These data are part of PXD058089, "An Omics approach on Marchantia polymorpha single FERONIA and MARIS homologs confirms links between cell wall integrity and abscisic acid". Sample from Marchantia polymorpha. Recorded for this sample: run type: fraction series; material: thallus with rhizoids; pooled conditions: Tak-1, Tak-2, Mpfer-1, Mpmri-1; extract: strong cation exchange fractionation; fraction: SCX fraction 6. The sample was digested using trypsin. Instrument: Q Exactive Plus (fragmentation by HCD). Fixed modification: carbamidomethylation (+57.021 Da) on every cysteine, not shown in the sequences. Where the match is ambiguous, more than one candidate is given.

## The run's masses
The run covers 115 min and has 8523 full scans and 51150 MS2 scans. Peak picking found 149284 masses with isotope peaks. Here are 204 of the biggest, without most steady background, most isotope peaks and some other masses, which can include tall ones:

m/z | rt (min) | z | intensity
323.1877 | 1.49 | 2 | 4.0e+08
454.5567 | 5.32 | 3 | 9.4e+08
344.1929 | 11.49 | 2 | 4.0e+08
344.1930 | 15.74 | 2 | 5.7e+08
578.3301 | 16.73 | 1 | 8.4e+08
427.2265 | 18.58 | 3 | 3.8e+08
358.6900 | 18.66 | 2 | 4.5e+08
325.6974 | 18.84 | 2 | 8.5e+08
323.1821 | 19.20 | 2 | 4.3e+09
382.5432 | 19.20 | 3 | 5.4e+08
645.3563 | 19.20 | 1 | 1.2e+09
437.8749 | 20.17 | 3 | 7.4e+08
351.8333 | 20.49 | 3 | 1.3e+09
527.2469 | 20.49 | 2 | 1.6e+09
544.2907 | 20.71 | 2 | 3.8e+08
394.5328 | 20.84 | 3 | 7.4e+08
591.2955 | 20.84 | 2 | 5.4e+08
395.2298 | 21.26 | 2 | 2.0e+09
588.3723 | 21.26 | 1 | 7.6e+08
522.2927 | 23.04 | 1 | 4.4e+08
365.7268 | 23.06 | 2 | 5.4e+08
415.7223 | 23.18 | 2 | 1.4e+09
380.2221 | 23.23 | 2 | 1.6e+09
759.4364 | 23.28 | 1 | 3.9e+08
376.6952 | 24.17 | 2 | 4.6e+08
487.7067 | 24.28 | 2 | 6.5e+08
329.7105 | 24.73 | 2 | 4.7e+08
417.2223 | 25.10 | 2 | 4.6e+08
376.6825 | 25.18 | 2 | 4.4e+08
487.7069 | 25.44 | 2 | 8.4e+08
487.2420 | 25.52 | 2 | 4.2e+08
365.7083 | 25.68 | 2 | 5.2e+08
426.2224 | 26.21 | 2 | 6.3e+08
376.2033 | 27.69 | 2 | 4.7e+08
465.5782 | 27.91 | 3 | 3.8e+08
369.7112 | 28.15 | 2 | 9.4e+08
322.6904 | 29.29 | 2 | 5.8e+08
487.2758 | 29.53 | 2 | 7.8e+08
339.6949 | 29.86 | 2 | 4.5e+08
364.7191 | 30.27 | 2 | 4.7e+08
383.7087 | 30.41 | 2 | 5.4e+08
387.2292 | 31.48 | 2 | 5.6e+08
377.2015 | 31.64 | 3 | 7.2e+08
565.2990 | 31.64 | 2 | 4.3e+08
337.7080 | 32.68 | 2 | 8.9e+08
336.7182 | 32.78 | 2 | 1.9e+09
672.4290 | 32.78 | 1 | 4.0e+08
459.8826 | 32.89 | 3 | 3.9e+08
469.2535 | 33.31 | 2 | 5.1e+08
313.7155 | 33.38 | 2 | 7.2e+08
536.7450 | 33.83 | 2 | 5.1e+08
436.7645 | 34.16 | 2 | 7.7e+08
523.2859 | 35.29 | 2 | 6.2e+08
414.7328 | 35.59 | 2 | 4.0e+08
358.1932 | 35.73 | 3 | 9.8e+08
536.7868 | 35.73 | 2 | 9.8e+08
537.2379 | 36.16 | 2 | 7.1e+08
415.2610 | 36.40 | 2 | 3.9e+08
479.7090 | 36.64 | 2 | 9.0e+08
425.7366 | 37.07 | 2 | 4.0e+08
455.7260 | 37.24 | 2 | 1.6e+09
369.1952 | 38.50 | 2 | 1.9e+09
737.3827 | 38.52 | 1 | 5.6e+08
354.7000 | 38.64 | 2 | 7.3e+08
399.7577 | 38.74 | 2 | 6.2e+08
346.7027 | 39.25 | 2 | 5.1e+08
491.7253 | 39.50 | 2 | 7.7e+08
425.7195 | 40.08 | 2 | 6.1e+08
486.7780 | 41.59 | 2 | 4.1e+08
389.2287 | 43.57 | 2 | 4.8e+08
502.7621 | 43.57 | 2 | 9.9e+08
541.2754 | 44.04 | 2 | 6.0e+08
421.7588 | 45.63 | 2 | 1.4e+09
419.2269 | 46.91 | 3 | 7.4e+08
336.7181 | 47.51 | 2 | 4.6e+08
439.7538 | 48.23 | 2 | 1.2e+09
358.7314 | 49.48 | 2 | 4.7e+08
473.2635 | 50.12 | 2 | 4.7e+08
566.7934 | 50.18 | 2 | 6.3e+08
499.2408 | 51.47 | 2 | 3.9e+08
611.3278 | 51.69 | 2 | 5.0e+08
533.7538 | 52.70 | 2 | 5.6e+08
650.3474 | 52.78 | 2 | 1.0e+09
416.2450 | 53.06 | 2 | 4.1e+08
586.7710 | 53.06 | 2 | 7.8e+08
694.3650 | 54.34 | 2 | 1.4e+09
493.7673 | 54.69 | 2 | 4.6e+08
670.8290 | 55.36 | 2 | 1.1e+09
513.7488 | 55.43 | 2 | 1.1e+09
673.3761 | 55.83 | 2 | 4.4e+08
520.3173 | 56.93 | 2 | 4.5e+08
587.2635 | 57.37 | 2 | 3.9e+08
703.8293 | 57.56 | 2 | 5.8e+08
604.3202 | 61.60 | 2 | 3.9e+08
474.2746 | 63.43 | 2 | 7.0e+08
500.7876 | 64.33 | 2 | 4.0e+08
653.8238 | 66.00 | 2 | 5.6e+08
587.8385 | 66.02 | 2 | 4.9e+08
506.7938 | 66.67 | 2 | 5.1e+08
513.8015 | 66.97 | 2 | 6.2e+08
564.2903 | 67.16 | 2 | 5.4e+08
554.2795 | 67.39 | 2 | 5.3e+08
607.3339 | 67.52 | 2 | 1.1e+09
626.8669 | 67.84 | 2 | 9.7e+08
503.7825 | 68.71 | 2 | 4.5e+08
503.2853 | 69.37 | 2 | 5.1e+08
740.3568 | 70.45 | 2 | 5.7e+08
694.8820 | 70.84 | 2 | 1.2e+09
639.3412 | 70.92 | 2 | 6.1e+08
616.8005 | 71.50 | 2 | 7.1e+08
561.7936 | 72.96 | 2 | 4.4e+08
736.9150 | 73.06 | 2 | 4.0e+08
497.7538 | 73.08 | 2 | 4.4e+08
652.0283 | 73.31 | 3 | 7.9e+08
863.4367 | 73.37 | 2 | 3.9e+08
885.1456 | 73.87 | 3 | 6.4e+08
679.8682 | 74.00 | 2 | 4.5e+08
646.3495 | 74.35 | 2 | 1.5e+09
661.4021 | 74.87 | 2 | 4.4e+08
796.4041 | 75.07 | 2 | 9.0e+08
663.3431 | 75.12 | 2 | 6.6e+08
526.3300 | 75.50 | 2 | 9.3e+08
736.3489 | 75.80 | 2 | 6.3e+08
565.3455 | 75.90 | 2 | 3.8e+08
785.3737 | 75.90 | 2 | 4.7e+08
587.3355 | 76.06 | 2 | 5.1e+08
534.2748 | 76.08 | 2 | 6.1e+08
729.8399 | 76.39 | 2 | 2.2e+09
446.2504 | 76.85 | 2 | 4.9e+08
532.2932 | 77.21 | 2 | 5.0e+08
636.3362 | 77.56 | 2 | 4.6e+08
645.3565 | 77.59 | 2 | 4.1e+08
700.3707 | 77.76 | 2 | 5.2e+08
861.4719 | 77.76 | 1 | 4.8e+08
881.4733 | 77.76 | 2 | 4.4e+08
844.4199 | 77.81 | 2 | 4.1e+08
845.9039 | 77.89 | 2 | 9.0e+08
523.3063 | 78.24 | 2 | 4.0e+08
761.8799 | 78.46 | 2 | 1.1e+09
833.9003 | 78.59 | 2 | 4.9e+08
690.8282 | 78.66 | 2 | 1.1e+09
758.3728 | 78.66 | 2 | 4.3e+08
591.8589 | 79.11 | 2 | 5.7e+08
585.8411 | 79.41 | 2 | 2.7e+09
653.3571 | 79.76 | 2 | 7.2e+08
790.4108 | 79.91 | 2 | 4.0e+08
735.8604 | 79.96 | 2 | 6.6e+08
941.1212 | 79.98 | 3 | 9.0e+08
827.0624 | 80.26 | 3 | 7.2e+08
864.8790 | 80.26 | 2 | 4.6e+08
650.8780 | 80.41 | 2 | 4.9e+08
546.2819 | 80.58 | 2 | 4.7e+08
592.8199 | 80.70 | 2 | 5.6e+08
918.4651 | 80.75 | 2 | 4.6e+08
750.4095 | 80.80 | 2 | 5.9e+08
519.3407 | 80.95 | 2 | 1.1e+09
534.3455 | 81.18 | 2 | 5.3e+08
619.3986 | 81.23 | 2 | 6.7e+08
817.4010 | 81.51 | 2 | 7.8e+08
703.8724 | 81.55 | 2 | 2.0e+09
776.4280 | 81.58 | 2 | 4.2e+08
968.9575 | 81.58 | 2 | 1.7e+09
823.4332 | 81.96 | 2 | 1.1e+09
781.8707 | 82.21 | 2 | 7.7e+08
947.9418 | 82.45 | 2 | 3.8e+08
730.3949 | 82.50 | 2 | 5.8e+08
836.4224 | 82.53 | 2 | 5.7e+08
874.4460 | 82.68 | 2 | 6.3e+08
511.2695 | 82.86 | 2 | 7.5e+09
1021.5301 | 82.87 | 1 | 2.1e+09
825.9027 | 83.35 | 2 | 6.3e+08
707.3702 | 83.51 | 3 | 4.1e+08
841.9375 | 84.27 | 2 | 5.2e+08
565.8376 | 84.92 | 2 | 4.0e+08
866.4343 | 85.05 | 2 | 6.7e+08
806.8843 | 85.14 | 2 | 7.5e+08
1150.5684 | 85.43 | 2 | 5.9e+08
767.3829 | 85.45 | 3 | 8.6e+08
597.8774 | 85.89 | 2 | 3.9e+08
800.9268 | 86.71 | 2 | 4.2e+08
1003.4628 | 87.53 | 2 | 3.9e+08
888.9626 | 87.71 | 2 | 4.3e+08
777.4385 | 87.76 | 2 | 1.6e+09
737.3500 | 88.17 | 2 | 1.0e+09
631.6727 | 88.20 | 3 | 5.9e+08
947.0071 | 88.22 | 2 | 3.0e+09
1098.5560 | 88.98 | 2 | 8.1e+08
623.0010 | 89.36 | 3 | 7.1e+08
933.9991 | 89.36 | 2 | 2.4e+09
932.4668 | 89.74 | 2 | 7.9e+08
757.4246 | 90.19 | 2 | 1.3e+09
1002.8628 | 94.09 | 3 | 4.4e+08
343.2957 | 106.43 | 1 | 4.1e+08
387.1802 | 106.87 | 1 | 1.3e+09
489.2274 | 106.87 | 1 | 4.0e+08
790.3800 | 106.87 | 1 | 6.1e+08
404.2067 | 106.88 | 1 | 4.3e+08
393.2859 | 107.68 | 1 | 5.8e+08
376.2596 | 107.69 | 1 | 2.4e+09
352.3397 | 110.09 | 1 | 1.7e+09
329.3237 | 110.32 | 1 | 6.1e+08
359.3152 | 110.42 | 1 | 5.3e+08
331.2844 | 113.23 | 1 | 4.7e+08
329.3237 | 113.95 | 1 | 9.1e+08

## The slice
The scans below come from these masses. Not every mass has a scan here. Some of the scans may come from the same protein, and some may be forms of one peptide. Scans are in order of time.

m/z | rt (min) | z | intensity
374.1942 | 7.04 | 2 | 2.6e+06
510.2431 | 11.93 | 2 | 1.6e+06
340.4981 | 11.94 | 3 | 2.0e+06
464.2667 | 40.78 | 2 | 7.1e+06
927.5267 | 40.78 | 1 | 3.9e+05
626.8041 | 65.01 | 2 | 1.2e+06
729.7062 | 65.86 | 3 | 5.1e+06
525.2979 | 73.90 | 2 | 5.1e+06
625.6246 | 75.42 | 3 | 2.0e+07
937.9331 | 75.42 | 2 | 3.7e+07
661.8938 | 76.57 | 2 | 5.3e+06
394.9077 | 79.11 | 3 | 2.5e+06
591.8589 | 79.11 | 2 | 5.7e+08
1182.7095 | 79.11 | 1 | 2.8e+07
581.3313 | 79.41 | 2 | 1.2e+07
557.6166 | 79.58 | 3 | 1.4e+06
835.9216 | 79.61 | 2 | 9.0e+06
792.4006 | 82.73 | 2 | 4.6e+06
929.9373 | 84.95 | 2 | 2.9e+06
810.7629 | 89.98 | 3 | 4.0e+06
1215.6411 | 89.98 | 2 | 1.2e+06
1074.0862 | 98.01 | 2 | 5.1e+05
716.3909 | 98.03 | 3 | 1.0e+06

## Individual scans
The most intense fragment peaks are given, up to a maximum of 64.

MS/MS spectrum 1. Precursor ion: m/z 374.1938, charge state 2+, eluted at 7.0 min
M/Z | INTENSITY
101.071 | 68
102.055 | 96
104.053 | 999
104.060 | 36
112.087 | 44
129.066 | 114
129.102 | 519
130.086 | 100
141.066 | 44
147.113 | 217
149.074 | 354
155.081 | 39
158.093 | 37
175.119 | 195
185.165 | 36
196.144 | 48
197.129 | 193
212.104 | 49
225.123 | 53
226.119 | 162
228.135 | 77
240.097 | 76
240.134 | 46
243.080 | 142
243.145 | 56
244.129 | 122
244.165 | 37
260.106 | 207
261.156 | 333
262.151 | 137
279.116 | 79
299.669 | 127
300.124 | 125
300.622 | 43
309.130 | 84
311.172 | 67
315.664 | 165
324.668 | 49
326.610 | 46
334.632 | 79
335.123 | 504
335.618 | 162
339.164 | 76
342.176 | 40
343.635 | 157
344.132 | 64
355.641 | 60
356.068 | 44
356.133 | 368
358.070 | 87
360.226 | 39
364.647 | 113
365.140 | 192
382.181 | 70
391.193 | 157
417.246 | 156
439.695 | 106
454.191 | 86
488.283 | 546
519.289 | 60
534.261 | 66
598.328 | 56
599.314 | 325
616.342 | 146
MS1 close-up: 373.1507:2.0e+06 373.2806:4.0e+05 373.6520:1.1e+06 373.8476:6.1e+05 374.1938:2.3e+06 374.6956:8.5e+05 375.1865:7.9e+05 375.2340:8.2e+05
Fragment matches: {"147.113": "y1 +K", "261.156": "y2 +N", "360.226": "y3 +V", "417.246": "y4 +G", "488.283": "y5 +A", "616.342": "y6 +Q", "260.106": "b2 +MQ", "129.102": "y1-H2O", "130.086": "y1-NH3", "243.145": "y2-H2O", "244.129": "y2-NH3", "599.314": "y6-NH3", "243.080": "b2-NH3", "228.135": "internal-AGV", "342.176": "internal-AGVN", "101.071": "imm(Q)", "104.053": "imm(M)"}
Match: MQAGVNK (almost certain)

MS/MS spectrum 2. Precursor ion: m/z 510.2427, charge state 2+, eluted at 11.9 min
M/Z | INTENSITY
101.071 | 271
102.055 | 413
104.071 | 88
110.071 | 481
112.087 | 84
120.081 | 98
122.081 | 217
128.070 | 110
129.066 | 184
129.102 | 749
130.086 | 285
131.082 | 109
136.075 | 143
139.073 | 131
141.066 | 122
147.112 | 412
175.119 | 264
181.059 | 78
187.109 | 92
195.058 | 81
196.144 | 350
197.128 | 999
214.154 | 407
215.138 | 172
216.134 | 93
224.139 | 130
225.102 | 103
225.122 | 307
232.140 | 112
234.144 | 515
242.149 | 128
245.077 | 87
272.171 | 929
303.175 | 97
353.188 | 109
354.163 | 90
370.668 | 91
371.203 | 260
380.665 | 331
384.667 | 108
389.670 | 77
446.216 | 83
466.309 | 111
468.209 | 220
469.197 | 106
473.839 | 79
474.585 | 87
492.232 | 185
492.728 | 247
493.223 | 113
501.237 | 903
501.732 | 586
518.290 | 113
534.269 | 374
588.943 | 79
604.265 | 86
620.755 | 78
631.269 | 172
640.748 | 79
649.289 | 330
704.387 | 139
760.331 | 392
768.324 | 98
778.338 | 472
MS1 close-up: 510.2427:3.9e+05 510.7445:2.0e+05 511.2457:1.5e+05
Fragment matches: {"147.112": "y1 +K", "234.144": "y2 +S", "371.203": "y3 +H", "534.269": "y4 +Y", "778.338": "y6 +ED", "389.670": "y6 2+", "446.216": "y7 2+ +L", "242.149": "b2 +QL", "649.289": "b5 +EDY", "129.102": "y1-H2O", "130.086": "y1-NH3", "216.134": "y2-H2O", "760.331": "y6-H2O", "380.665": "y6-H2O 2+", "224.139": "b2-H2O", "225.122": "b2-NH3", "353.188": "b3-H2O", "354.163": "b3-NH3", "468.209": "b4-H2O", "469.197": "b4-NH3", "631.269": "b5-H2O", "768.324": "b6-H2O", "384.667": "b6-H2O 2+", "101.071": "a1", "214.154": "a2", "501.237": "parent-H2O 2+", "501.732": "parent-NH3 2+", "245.077": "internal-ED", "102.055": "imm(E)", "110.071": "imm(H)", "136.075": "imm(Y)"}
Match: QLEDYHSK (almost certain)

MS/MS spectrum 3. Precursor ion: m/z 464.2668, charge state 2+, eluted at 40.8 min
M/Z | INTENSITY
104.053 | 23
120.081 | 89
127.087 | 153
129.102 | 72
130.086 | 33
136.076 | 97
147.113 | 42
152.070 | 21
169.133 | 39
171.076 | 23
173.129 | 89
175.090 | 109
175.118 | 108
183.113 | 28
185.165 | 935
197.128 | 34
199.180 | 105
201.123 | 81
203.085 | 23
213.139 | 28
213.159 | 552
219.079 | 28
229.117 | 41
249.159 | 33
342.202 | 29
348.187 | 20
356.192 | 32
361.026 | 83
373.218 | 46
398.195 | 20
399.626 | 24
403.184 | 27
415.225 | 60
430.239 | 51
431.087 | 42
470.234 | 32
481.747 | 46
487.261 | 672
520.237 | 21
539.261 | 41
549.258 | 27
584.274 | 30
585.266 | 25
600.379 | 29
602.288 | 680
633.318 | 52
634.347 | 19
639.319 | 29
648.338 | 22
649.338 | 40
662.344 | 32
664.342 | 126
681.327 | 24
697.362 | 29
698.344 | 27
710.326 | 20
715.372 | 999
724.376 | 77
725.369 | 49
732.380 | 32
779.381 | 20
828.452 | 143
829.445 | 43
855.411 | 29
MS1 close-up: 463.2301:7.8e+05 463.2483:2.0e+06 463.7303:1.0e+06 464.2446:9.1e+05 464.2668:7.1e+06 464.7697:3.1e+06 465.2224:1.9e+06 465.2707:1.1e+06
Fragment matches: {"175.118": "y1 +R", "373.218": "y3 +PT", "430.239": "y4 +G", "487.261": "y5 +G", "602.288": "y6 +D", "715.372": "y7 +L", "828.452": "y8 +L", "213.159": "b2 +VL", "356.192": "y3-NH3", "470.234": "y5-NH3", "584.274": "y6-H2O", "585.266": "y6-NH3", "697.362": "y7-H2O", "698.344": "y7-NH3", "185.165": "a2", "201.123": "internal-LD-CO", "229.117": "internal-LD", "342.202": "internal-LLD"}
Match: VLLDGGPTR (almost certain)

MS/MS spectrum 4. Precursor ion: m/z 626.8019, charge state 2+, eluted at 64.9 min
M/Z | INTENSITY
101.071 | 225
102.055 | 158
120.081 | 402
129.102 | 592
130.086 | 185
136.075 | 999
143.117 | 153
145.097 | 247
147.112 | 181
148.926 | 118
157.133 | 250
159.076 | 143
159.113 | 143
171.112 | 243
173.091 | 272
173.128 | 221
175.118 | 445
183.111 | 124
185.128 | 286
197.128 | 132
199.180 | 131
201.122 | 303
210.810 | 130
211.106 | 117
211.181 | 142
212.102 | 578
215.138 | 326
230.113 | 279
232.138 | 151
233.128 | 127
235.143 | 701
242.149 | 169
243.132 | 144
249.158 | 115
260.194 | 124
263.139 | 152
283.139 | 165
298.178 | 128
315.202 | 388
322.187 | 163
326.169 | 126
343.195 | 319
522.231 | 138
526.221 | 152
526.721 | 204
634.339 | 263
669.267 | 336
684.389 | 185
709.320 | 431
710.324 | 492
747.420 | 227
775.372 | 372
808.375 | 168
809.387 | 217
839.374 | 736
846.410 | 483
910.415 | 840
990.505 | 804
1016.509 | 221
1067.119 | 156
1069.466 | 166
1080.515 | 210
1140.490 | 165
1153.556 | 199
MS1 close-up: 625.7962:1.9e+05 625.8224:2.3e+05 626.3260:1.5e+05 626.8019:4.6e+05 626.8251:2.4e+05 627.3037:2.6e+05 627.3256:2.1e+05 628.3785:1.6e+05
Fragment matches: {"175.118": "y1 +R", "522.231": "y4 +DTM", "669.267": "y5 +M(+15.99)", "839.374": "y7 +GL", "910.415": "y8 +A", "1080.515": "y10 +GL", "173.091": "b2 +AT", "230.113": "b3 +G", "343.195": "b4 +L", "775.372": "y7-CH4SO", "846.410": "y8-CH4SO", "1016.509": "y10-CH4SO", "212.102": "b3-H2O", "145.097": "a2", "315.202": "a4", "242.149": "internal-GLA"}
Match: ATGLAGLM(+15.99)DTMR (highly likely)

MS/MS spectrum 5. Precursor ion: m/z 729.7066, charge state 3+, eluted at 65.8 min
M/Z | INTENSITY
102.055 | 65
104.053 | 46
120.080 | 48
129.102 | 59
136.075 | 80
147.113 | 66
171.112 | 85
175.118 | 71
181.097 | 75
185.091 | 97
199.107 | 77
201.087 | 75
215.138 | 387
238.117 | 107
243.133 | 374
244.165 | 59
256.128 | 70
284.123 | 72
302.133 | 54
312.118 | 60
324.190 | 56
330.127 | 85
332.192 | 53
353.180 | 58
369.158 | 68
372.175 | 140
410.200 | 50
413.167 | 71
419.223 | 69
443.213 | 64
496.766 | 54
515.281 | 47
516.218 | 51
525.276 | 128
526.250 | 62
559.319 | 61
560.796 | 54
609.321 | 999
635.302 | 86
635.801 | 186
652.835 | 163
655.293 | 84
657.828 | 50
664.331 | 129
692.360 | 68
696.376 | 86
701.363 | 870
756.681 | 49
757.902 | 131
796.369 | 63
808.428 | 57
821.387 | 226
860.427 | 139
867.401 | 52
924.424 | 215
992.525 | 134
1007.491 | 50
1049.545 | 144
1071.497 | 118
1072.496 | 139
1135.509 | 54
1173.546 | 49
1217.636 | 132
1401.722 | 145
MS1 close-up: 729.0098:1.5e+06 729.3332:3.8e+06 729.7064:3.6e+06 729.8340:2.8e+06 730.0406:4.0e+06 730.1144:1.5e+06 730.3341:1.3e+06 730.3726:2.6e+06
Fragment matches: {"175.118": "y1 +R", "559.319": "y5", "696.376": "y6 +H", "992.525": "y9 +PAQ", "496.766": "y9 2+", "1049.545": "y10 +G", "525.276": "y10 2+", "560.796": "y11 2+ +A", "1217.636": "y12 +P", "609.321": "y12 2+", "652.835": "y13 2+ +S", "1401.722": "y14 +P", "701.363": "y14 2+", "757.902": "y15 2+ +L", "808.428": "y16 2+ +T", "243.133": "b2 +LE", "372.175": "b3 +E", "443.213": "b4 +A", "692.360": "y14-H2O 2+", "655.293": "b6-H2O", "215.138": "a2", "185.091": "internal-PS", "201.087": "internal-EA", "238.117": "internal-SPA-H2O", "256.128": "internal-SPA", "284.123": "internal-AET-H2O", "302.133": "internal-AET", "312.118": "internal-EEA-H2O", "330.127": "internal-EEA", "353.180": "internal-PSPA", "410.200": "internal-PSPAG", "102.055": "imm(E)"}
Match: LEEAETLPSPAGPAQHAEALR (almost certain)

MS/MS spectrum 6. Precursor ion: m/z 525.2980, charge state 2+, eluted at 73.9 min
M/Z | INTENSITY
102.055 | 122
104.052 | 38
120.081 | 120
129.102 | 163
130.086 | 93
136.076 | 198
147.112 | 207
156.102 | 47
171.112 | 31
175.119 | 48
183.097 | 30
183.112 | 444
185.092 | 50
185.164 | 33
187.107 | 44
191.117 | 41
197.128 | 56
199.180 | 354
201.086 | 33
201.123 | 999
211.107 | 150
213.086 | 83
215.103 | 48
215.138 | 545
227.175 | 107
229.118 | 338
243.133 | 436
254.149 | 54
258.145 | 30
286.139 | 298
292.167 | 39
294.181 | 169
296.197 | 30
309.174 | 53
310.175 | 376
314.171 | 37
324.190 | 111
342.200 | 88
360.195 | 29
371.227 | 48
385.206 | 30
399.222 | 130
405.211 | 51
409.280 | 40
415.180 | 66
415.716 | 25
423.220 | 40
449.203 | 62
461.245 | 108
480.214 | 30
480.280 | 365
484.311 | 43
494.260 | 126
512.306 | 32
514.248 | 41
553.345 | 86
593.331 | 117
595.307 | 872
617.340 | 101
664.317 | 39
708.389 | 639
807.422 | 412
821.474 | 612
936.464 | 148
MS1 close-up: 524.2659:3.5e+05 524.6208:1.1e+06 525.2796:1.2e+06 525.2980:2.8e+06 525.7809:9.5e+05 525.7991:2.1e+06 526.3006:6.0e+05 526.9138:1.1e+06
Fragment matches: {"147.112": "y1 +K", "310.175": "y2 +Y", "480.280": "y4 +GL", "595.307": "y5 +D", "708.389": "y6 +I", "821.474": "y7 +L", "229.118": "b2 +EV", "342.200": "b3 +L", "129.102": "y1-H2O", "130.086": "y1-NH3", "292.167": "y2-H2O", "211.107": "b2-H2O", "324.190": "b3-H2O", "102.055": "a1", "201.123": "a2", "171.112": "internal-GL", "199.180": "internal-LI-CO", "227.175": "internal-LI", "286.139": "internal-IDG", "399.222": "internal-LIDG", "449.203": "internal-DGLY", "136.076": "imm(Y)"}
Match: EVLIDGLYK (almost certain)

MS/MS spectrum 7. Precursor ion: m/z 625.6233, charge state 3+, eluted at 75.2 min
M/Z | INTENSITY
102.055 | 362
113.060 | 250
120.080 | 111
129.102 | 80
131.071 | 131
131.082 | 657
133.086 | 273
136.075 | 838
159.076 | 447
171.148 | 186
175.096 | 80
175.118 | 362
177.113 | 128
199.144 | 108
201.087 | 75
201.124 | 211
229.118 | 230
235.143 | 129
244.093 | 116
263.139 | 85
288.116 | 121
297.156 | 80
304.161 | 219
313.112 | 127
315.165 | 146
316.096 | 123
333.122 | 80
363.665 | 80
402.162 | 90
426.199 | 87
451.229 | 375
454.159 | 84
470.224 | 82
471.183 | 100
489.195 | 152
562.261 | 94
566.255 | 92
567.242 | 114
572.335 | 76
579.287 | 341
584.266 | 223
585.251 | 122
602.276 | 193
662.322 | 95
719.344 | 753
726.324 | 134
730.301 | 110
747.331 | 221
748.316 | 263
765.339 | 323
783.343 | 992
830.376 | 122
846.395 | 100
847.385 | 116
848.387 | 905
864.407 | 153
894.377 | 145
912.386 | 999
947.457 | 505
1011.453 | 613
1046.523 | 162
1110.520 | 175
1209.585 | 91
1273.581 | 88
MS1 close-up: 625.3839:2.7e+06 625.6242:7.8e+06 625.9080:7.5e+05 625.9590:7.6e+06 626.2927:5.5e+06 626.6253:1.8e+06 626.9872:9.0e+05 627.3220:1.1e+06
Fragment matches: {"175.118": "y1 +R", "304.161": "y2 +E", "451.229": "y3 +F", "579.287": "y4 +Q", "726.324": "y5 +M(+15.99)", "363.665": "y5 2+", "783.343": "y6 +G", "912.386": "y7 +E", "1011.453": "y8 +V", "1110.520": "y9 +V", "1273.581": "y10 +Y", "159.076": "b2 +SA", "288.116": "b3 +E", "402.162": "b4 +N", "489.195": "b5 +S", "602.276": "b6 +L", "765.339": "b7 +Y", "864.407": "b8 +V", "562.261": "y4-NH3", "662.322": "y5-CH4SO", "719.344": "y6-CH4SO", "848.387": "y7-CH4SO", "894.377": "y7-H2O", "947.457": "y8-CH4SO", "1046.523": "y9-CH4SO", "1209.585": "y10-CH4SO", "471.183": "b5-H2O", "584.266": "b6-H2O", "585.251": "b6-NH3", "747.331": "b7-H2O", "748.316": "b7-NH3", "846.395": "b8-H2O", "847.385": "b8-NH3", "131.082": "a2", "171.148": "internal-VV-CO", "199.144": "internal-VV", "201.087": "internal-AE", "201.124": "internal-SL", "229.118": "internal-VE", "235.143": "internal-YV-CO", "244.093": "internal-EN", "263.139": "internal-YV", "297.156": "internal-NSL-H2O", "315.165": "internal-NSL", "333.122": "internal-GM(+15.99)Q", "102.055": "imm(E)", "120.080": "imm(F)", "136.075": "imm(Y)"}
Match: SAENSLYVVEGM(+15.99)QFER (almost certain)

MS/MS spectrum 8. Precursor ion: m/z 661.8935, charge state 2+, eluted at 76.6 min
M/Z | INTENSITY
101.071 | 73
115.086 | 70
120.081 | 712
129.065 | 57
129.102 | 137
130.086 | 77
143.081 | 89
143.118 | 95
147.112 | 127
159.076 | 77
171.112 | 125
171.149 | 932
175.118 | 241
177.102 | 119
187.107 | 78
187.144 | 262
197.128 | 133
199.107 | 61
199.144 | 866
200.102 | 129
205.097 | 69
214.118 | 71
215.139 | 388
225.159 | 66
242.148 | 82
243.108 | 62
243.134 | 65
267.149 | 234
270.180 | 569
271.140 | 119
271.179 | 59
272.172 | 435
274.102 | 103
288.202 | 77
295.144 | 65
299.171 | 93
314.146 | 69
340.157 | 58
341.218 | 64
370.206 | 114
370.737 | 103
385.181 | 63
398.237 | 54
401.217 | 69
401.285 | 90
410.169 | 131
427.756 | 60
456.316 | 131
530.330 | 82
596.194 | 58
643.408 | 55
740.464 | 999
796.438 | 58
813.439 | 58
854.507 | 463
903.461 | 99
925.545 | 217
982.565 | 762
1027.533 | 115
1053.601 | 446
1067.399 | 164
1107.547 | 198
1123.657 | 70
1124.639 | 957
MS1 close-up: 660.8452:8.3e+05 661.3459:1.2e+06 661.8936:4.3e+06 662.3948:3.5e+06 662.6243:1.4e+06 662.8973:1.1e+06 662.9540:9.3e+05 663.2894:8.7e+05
Fragment matches: {"175.118": "y1 +R", "288.202": "y2 +I", "401.285": "y3 +I", "530.330": "y4 +Q(+0.98)", "643.408": "y5 +I", "740.464": "y6 +P", "370.737": "y6 2+", "854.507": "y7 +N", "427.756": "y7 2+", "925.545": "y8 +A", "982.565": "y9 +G", "1053.601": "y10 +A", "1124.639": "y11 +A", "199.144": "b2 +VV", "270.180": "b3 +A", "341.218": "b4 +A", "398.237": "b5 +G", "271.179": "y2-NH3", "171.149": "a2", "101.071": "internal-AG-CO", "115.086": "internal-AA-CO", "129.065": "internal-AG", "143.081": "internal-AA", "143.118": "internal-VA-CO", "171.112": "internal-VA", "200.102": "internal-AAG", "215.139": "internal-IQ(+0.98)-CO", "242.148": "internal-VAA", "243.108": "internal-GAN", "243.134": "internal-IQ(+0.98)", "271.140": "internal-AAGA", "299.171": "internal-VAAG", "314.146": "internal-AGAN"}
Match: VVAAGANPIQ(+0.98)IIR (almost certain)

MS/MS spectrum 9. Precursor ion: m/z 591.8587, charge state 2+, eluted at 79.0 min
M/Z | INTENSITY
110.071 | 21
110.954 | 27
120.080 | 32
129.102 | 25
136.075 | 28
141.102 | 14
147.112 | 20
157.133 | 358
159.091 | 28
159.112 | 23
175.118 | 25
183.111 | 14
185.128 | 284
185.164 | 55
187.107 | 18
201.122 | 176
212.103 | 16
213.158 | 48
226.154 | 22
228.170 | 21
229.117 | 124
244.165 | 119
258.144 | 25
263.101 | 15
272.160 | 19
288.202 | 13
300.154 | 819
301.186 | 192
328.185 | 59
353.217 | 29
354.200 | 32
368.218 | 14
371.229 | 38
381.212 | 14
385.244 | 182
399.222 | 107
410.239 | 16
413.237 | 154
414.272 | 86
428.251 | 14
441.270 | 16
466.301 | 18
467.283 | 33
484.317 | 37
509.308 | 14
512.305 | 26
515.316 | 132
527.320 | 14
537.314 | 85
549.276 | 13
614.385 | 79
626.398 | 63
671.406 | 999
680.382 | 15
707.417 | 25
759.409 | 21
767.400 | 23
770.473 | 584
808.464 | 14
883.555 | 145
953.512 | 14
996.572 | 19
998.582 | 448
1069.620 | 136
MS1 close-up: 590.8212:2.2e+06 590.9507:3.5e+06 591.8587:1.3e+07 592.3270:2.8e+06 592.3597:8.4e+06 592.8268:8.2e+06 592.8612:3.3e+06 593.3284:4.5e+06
Fragment matches: {"147.112": "y1 +K", "244.165": "y2 +P", "301.186": "y3 +G", "414.272": "y4 +L", "515.316": "y5 +T", "614.385": "y6 +V", "671.406": "y7 +G", "770.473": "y8 +V", "883.555": "y9 +L", "998.582": "y10 +D", "1069.620": "y11 +A", "185.128": "b2 +LA", "300.154": "b3 +D", "413.237": "b4 +L", "512.305": "b5 +V", "129.102": "y1-H2O", "226.154": "y2-H2O", "157.133": "a2", "272.160": "a3", "385.244": "a4", "183.111": "internal-VT-H2O", "185.164": "internal-LV-CO", "201.122": "internal-VT", "213.158": "internal-LV", "229.117": "internal-DL", "258.144": "internal-GVT", "328.185": "internal-DLV", "371.229": "internal-GVTL", "399.222": "internal-ADLV"}
Match: LADLVGVTLGPK (almost certain)

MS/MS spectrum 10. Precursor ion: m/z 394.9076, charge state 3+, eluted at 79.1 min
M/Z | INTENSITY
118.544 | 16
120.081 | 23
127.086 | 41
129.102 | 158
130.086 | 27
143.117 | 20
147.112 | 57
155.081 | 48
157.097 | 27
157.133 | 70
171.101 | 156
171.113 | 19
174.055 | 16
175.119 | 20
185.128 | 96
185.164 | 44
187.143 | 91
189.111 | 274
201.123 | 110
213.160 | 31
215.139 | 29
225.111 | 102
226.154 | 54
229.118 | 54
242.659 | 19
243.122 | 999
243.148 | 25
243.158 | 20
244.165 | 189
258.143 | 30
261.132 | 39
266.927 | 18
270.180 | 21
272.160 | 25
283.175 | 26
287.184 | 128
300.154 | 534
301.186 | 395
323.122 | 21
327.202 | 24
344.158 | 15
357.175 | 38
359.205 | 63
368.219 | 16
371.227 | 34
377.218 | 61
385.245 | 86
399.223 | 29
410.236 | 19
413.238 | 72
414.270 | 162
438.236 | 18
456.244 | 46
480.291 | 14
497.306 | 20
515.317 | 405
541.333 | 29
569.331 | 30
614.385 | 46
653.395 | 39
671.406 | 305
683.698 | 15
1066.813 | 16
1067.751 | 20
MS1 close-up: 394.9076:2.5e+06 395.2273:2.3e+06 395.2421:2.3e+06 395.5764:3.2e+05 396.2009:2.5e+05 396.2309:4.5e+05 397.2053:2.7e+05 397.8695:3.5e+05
The same neutral mass as scan 9, in a different charge state and at about the same time. Recurring here: that scan's b4, y1, y2, y3, y4, y5, y6 and y7.
Fragment matches: {"147.112": "y1 +K", "244.165": "y2 +P", "301.186": "y3 +G", "414.270": "y4 +L", "515.317": "y5 +T", "614.385": "y6 +V", "671.406": "y7 +G", "185.128": "b2 +LA", "300.154": "b3 +D", "413.238": "b4 +L", "569.331": "b6 +VG", "129.102": "y1-H2O", "130.086": "y1-NH3", "226.154": "y2-H2O", "283.175": "y3-H2O", "497.306": "y5-H2O", "653.395": "y7-H2O", "327.202": "y7-H2O 2+", "157.133": "a2", "272.160": "a3", "385.245": "a4", "541.333": "a6", "127.086": "internal-GP-CO", "143.117": "internal-LG-CO", "155.081": "internal-GP", "157.097": "internal-VG", "171.113": "internal-LG", "185.164": "internal-LV-CO", "187.143": "internal-TL-CO", "201.123": "internal-VT", "213.160": "internal-LV", "215.139": "internal-TL", "229.118": "internal-DL", "258.143": "internal-GVT", "270.180": "internal-LVG", "371.227": "internal-GVTL", "399.223": "internal-ADLV"}
Match: LADLVGVTLGPK (almost certain)

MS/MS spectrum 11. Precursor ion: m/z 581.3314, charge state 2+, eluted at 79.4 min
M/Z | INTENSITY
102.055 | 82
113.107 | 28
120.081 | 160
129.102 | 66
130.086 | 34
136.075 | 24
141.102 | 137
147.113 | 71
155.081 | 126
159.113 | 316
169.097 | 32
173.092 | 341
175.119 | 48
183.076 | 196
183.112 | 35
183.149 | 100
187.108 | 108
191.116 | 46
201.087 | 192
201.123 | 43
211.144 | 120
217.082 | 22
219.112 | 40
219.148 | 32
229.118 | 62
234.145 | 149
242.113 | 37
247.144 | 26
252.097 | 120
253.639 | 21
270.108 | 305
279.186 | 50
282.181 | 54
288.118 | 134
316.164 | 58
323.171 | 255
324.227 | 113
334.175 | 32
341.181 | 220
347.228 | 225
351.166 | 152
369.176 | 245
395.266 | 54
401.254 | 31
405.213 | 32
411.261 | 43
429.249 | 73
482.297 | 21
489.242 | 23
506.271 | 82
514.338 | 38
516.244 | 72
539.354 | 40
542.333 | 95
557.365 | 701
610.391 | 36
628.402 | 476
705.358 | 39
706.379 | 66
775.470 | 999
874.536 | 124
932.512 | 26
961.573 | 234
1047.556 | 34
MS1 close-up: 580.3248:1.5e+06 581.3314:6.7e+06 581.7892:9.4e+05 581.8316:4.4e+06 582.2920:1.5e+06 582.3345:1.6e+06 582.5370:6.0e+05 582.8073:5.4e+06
Fragment matches: {"147.113": "y1 +K", "234.145": "y2 +S", "347.228": "y3 +L", "557.365": "y5 +PI", "279.186": "y5 2+", "628.402": "y6 +A", "775.470": "y7 +F", "874.536": "y8 +V", "961.573": "y9 +S", "201.087": "b2 +EA", "288.118": "b3 +S", "129.102": "y1-H2O", "130.086": "y1-NH3", "539.354": "y5-H2O", "610.391": "y6-H2O", "183.076": "b2-H2O", "270.108": "b3-H2O", "369.176": "b4-H2O", "516.244": "b5-H2O", "102.055": "a1", "173.092": "a2", "141.102": "internal-AP-CO", "159.113": "internal-SV-CO", "169.097": "internal-AP", "183.112": "internal-LS-H2O", "183.149": "internal-PI-CO", "187.108": "internal-SV", "191.116": "internal-FA-CO", "201.123": "internal-LS", "211.144": "internal-PI", "219.112": "internal-FA", "219.148": "internal-VF-CO", "247.144": "internal-VF", "282.181": "internal-API", "316.164": "internal-FAP", "324.227": "internal-PIL", "334.175": "internal-SVF", "395.266": "internal-APIL", "405.213": "internal-ASVF", "411.261": "internal-PILS", "429.249": "internal-FAPI", "120.081": "imm(F)"}
Match: EASVFAPILSK (almost certain)

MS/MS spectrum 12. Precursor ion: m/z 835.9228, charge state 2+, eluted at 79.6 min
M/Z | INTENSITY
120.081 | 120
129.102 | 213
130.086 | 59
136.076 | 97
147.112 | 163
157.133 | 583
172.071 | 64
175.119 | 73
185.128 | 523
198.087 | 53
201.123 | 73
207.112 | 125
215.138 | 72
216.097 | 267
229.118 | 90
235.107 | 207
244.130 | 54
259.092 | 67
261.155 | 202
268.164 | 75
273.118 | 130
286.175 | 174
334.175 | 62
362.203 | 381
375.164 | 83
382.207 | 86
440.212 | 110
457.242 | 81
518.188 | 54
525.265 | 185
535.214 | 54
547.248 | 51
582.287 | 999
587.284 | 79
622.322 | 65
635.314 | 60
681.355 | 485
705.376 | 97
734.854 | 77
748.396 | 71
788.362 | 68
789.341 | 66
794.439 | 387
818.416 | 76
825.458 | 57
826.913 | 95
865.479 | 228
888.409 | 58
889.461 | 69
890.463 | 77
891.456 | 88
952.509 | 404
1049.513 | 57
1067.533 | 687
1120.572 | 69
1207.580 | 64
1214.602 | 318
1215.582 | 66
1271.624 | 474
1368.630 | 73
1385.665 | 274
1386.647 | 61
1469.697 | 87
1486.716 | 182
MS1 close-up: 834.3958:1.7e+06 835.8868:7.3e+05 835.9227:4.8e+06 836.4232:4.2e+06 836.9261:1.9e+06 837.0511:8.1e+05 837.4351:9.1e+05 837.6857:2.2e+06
Fragment matches: {"147.112": "y1 +K", "261.155": "y2 +N", "362.203": "y3 +T", "525.265": "y4 +Y", "582.287": "y5 +G", "681.355": "y6 +V", "794.439": "y7 +L", "865.479": "y8 +A", "952.509": "y9 +S", "1067.533": "y10 +D", "1214.602": "y11 +F", "1271.624": "y12 +G", "1385.665": "y13 +N", "1486.716": "y14 +T", "185.128": "b2 +AL", "286.175": "b3 +T", "457.242": "b5 +NG", "129.102": "y1-H2O", "130.086": "y1-NH3", "244.130": "y2-NH3", "1368.630": "y13-NH3", "1469.697": "y14-NH3", "734.854": "y14-H2O 2+", "268.164": "b3-H2O", "382.207": "b4-H2O", "440.212": "b5-NH3", "587.284": "b6-NH3", "788.362": "b8-H2O", "789.341": "b8-NH3", "157.133": "a2", "826.913": "parent-H2O 2+", "172.071": "internal-NG", "198.087": "internal-TN-H2O", "215.138": "internal-LT", "216.097": "internal-TN", "273.118": "internal-TNG", "120.081": "imm(F)", "136.076": "imm(Y)"}
Match: ALTNGFDSALVGYTNK (almost certain)

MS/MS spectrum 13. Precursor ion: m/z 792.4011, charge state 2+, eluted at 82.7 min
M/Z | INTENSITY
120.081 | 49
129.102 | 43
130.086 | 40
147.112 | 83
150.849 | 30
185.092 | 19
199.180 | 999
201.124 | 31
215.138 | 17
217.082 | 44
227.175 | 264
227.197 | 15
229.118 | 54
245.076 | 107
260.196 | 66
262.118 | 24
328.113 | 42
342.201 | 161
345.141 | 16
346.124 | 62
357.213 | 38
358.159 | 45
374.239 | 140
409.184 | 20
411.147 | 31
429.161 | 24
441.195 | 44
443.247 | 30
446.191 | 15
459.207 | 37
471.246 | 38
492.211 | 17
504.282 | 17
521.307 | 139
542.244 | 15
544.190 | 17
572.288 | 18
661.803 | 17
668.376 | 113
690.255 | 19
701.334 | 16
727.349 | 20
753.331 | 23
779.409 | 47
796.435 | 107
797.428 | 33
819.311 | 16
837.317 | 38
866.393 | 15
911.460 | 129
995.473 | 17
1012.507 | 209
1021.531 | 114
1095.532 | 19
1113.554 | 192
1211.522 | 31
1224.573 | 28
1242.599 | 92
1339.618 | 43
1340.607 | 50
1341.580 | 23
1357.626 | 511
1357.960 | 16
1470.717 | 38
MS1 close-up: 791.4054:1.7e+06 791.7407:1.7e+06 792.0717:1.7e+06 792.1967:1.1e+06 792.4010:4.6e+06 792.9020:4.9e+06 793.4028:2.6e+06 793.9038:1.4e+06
Fragment matches: {"147.112": "y1 +K", "260.196": "y2 +L", "374.239": "y3 +N", "521.307": "y4 +F", "668.376": "y5 +F", "796.435": "y6 +Q", "911.460": "y7 +D", "1012.507": "y8 +T", "1113.554": "y9 +T", "1242.599": "y10 +E", "1357.626": "y11 +D", "1470.717": "y12 +I", "227.175": "b2 +II", "342.201": "b3 +D", "471.246": "b4 +E", "572.288": "b5 +T", "129.102": "y1-H2O", "130.086": "y1-NH3", "357.213": "y3-NH3", "504.282": "y4-NH3", "779.409": "y6-NH3", "995.473": "y8-NH3", "1339.618": "y11-H2O", "1340.607": "y11-NH3", "727.349": "y12-NH3 2+", "199.180": "a2", "443.247": "a4", "201.124": "internal-ID-CO", "217.082": "internal-TD", "229.118": "internal-ID", "245.076": "internal-DE", "262.118": "internal-FN", "328.113": "internal-DET-H2O", "345.141": "internal-TDQ", "346.124": "internal-DET", "358.159": "internal-IDE", "409.184": "internal-FFN", "446.191": "internal-TTDQ", "459.207": "internal-IDET", "492.211": "internal-TDQF", "120.081": "imm(F)"}
Match: IIDETTDQFFNLK (almost certain)

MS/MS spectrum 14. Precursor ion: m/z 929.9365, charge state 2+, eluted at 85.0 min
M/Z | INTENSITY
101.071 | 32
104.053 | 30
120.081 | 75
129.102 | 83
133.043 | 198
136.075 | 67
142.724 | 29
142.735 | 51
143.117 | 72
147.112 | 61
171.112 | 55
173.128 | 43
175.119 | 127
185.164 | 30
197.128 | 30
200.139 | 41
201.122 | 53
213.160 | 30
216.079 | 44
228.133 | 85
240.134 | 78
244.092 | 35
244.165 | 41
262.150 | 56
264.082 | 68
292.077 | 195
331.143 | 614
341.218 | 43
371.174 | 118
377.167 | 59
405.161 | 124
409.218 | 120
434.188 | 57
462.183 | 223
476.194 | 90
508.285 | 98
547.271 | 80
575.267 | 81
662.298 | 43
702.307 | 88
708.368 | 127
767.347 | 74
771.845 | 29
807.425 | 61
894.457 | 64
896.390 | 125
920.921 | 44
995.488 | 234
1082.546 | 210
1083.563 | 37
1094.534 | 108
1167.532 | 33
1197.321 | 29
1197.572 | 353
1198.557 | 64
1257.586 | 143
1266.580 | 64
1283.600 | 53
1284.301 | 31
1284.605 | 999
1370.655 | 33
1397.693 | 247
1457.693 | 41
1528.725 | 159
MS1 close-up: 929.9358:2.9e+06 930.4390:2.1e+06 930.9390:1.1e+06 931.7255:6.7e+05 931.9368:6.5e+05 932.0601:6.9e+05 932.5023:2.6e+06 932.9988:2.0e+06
Against scan 7, this peptide measures about 15.99 Da lighter. Shared peaks include scan 7's y1. Moved by the same mass: that scan's y6 to 767.347, y7 to 896.390, y9 to 1094.534, y10 to 1257.586.
Fragment matches: {"175.119": "y1 +R", "767.347": "y6", "896.390": "y7 +E", "1094.534": "y9 +VV", "1257.586": "y10 +Y", "1370.655": "y11 +L", "1457.693": "y12 +S", "920.921": "parent-H2O 2+", "101.071": "imm(Q)", "104.053": "imm(M)", "120.081": "imm(F)", "136.075": "imm(Y)"}
Match: SAENSLYVVEGMQFER (highly likely)

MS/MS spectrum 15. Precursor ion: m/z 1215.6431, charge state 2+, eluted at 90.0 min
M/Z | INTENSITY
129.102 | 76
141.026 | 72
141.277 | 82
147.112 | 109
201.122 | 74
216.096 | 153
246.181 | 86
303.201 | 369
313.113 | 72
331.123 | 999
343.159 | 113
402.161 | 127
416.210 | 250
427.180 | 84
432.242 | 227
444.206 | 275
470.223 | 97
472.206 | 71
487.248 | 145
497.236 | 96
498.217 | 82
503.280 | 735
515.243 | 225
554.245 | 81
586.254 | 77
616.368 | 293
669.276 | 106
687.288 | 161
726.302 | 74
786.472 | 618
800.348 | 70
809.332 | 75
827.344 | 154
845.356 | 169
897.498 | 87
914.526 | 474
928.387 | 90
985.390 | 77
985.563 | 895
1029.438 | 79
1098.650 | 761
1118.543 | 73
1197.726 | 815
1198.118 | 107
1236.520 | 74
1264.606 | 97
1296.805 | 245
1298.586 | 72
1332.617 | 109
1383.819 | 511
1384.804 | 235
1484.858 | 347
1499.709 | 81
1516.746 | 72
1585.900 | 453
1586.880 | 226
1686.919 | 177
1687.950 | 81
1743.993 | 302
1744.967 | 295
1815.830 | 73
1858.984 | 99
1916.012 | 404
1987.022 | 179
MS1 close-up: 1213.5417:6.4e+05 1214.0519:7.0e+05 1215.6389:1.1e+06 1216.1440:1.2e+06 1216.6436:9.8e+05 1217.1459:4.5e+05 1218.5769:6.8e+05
Fragment matches: {"147.112": "y1 +K", "246.181": "y2 +V", "303.201": "y3 +G", "432.242": "y4 +E", "503.280": "y5 +A", "616.368": "y6 +I", "786.472": "y8 +GL", "914.526": "y9 +Q", "985.563": "y10 +A", "1098.650": "y11 +L", "1197.726": "y12 +V", "1296.805": "y13 +V", "1383.819": "y14 +S", "1484.858": "y15 +T", "1585.900": "y16 +T", "1743.993": "y18 +GT", "1858.984": "y19 +D", "1916.012": "y20 +G", "216.096": "b2 +TN", "331.123": "b3 +D", "444.206": "b4 +L", "515.243": "b5 +A", "687.288": "b7 +GD", "845.356": "b9 +GT", "1332.617": "b14", "1516.746": "b16 +LA", "129.102": "y1-H2O", "897.498": "y9-NH3", "313.113": "b3-H2O", "427.180": "b4-NH3", "497.236": "b5-H2O", "498.217": "b5-NH3", "669.276": "b7-H2O", "726.302": "b8-H2O", "827.344": "b9-H2O", "928.387": "b10-H2O", "1029.438": "b11-H2O", "1499.709": "b16-NH3", "416.210": "a4", "487.248": "a5", "343.159": "internal-NDL"}
Match: TNDLAGDGTTTSVVLAQGLIAEGVK (almost certain)

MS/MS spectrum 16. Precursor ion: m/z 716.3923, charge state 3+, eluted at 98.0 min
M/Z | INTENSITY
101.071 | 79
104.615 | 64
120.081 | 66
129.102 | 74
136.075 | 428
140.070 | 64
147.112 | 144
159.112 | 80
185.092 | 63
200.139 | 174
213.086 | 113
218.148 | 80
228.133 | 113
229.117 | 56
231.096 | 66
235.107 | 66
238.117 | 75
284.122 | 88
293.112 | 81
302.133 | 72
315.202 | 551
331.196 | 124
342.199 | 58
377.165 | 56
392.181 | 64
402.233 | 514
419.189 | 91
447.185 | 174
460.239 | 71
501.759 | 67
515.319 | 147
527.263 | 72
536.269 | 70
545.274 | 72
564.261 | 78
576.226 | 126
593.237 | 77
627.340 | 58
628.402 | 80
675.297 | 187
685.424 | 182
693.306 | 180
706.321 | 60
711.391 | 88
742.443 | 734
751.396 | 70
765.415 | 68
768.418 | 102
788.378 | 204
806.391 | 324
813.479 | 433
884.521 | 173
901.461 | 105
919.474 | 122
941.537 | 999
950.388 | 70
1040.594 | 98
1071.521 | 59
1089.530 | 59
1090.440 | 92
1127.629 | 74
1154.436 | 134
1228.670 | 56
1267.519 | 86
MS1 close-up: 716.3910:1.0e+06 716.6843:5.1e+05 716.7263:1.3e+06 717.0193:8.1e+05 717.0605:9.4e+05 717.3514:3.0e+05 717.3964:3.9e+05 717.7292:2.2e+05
Fragment matches: {"147.112": "y1 +K", "218.148": "y2 +A", "315.202": "y3 +P", "402.233": "y4 +S", "515.319": "y5 +I", "628.402": "y6 +L", "685.424": "y7 +G", "742.443": "y8 +G", "813.479": "y9 +A", "884.521": "y10 +A", "941.537": "y11 +G", "1127.629": "y13 +SV", "231.096": "b2 +ET", "302.133": "b3 +A", "693.306": "b6 +YEV", "806.391": "b7 +L", "919.474": "b8 +L", "129.102": "y1-H2O", "200.139": "y2-H2O", "213.086": "b2-H2O", "284.122": "b3-H2O", "447.185": "b4-H2O", "576.226": "b5-H2O", "675.297": "b6-H2O", "788.378": "b7-H2O", "901.461": "b8-H2O", "185.092": "internal-SP", "229.117": "internal-EV", "235.107": "internal-AY", "293.112": "internal-YE", "342.199": "internal-EVL", "392.181": "internal-YEV", "136.075": "imm(Y)"}
Match: ETAYEVLLTSVGAAGGLISPAK (almost certain)
Probable second peptide in the scan: NLQDIIAILGM(+15.99)DELSEDDK/3 at m/z 716.68, with b2 228.133, y3 377.165, y5 593.237, y6 706.321, b7 768.418, y8 950.388

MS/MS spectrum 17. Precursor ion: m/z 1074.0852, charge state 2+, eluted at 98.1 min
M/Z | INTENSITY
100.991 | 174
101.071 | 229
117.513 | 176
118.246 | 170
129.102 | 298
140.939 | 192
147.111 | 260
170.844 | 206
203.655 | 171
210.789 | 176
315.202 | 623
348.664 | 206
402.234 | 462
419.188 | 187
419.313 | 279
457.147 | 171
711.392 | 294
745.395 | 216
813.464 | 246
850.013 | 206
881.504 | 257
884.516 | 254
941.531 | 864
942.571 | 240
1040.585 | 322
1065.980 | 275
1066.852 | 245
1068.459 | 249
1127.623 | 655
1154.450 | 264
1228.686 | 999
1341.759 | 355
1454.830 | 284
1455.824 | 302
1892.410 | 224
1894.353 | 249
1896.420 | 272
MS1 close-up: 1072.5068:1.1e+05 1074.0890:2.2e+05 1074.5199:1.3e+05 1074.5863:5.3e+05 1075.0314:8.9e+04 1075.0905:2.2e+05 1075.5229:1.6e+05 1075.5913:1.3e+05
The same neutral mass as scan 16, in a different charge state and at about the same time. Shared peaks include that scan's y1, y3, y4, y9, y10, y11 and y13.
Fragment matches: {"147.111": "y1 +K", "315.202": "y3 +PA", "402.234": "y4 +S", "813.464": "y9", "884.516": "y10 +A", "941.531": "y11 +G", "1040.585": "y12 +V", "1127.623": "y13 +S", "1228.686": "y14 +T", "1341.759": "y15 +L", "1454.830": "y16 +L", "129.102": "y1-H2O", "1455.824": "y16 iso1"}
Match: ETAYEVLLTSVGAAGGLISPAK (highly likely)

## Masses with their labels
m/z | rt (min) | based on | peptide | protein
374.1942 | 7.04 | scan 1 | MQAGVNK | RuBisCO large subunit-binding protein subunit beta, chloroplastic (A0A176VZV5)
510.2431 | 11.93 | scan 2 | QLEDYHSK | MHD1 domain-containing protein (A0A176WGW9)
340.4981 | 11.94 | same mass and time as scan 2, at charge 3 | QLEDYHSK | MHD1 domain-containing protein (A0A176WGW9)
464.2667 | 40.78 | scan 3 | VLLDGGPTR | MHD1 domain-containing protein (A0A176WGW9)
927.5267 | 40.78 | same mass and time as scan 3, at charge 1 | VLLDGGPTR | MHD1 domain-containing protein (A0A176WGW9)
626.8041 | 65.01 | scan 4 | ATGLAGLM(+15.99)DTMR | MHD1 domain-containing protein (A0A176WGW9)
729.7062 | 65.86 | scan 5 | LEEAETLPSPAGPAQHAEALR | MHD1 domain-containing protein (A0A176WGW9)
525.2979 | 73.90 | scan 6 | EVLIDGLYK | MHD1 domain-containing protein (A0A176WGW9)
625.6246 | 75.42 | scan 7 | SAENSLYVVEGM(+15.99)QFER | RuBisCO large subunit-binding protein subunit beta, chloroplastic (A0A176VZV5)
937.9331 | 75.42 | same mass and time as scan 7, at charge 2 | SAENSLYVVEGM(+15.99)QFER | RuBisCO large subunit-binding protein subunit beta, chloroplastic (A0A176VZV5)
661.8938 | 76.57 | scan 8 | VVAAGANPIQ(+0.98)IIR | RuBisCO large subunit-binding protein subunit beta, chloroplastic (A0A176VZV5)
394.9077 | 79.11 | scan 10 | LADLVGVTLGPK | RuBisCO large subunit-binding protein subunit beta, chloroplastic (A0A176VZV5)
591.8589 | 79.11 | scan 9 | LADLVGVTLGPK | RuBisCO large subunit-binding protein subunit beta, chloroplastic (A0A176VZV5)
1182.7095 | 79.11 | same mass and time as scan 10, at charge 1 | LADLVGVTLGPK | RuBisCO large subunit-binding protein subunit beta, chloroplastic (A0A176VZV5)
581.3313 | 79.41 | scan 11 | EASVFAPILSK | MHD1 domain-containing protein (A0A176WGW9)
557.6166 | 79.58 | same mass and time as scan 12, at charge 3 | ALTNGFDSALVGYTNK | MHD1 domain-containing protein (A0A176WGW9)
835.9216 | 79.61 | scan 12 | ALTNGFDSALVGYTNK | MHD1 domain-containing protein (A0A176WGW9)
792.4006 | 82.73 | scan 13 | IIDETTDQFFNLK | MHD1 domain-containing protein (A0A176WGW9)
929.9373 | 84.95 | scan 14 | SAENSLYVVEGMQFER | RuBisCO large subunit-binding protein subunit beta, chloroplastic (A0A176VZV5)
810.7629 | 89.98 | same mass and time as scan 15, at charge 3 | TNDLAGDGTTTSVVLAQGLIAEGVK | RuBisCO large subunit-binding protein subunit beta, chloroplastic (A0A176VZV5)
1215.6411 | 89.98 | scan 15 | TNDLAGDGTTTSVVLAQGLIAEGVK | RuBisCO large subunit-binding protein subunit beta, chloroplastic (A0A176VZV5)
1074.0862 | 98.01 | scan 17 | ETAYEVLLTSVGAAGGLISPAK | MHD1 domain-containing protein (A0A176WGW9)
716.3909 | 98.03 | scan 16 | ETAYEVLLTSVGAAGGLISPAK | MHD1 domain-containing protein (A0A176WGW9)

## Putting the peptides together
- Scans 1, 7, 8, 9, 10, 14 and 15: 5 peptides of RuBisCO large subunit-binding protein subunit beta, chloroplastic (AXG93_3040s1370, A0A176VZV5). These scans cover residues 84-102, 149-186 and 249-264 of its 613 residues.
- Scans 2, 3, 4, 5, 6, 11, 12, 13, 16 and 17: 9 peptides of MHD1 domain-containing protein (AXG93_3415s1050, A0A176WGW9). These scans cover residues 292-313, 342-353, 446-466, 618-625, 717-727, 852-864, 874-889, 1078-1086 and 1135-1143 of its 1253 residues.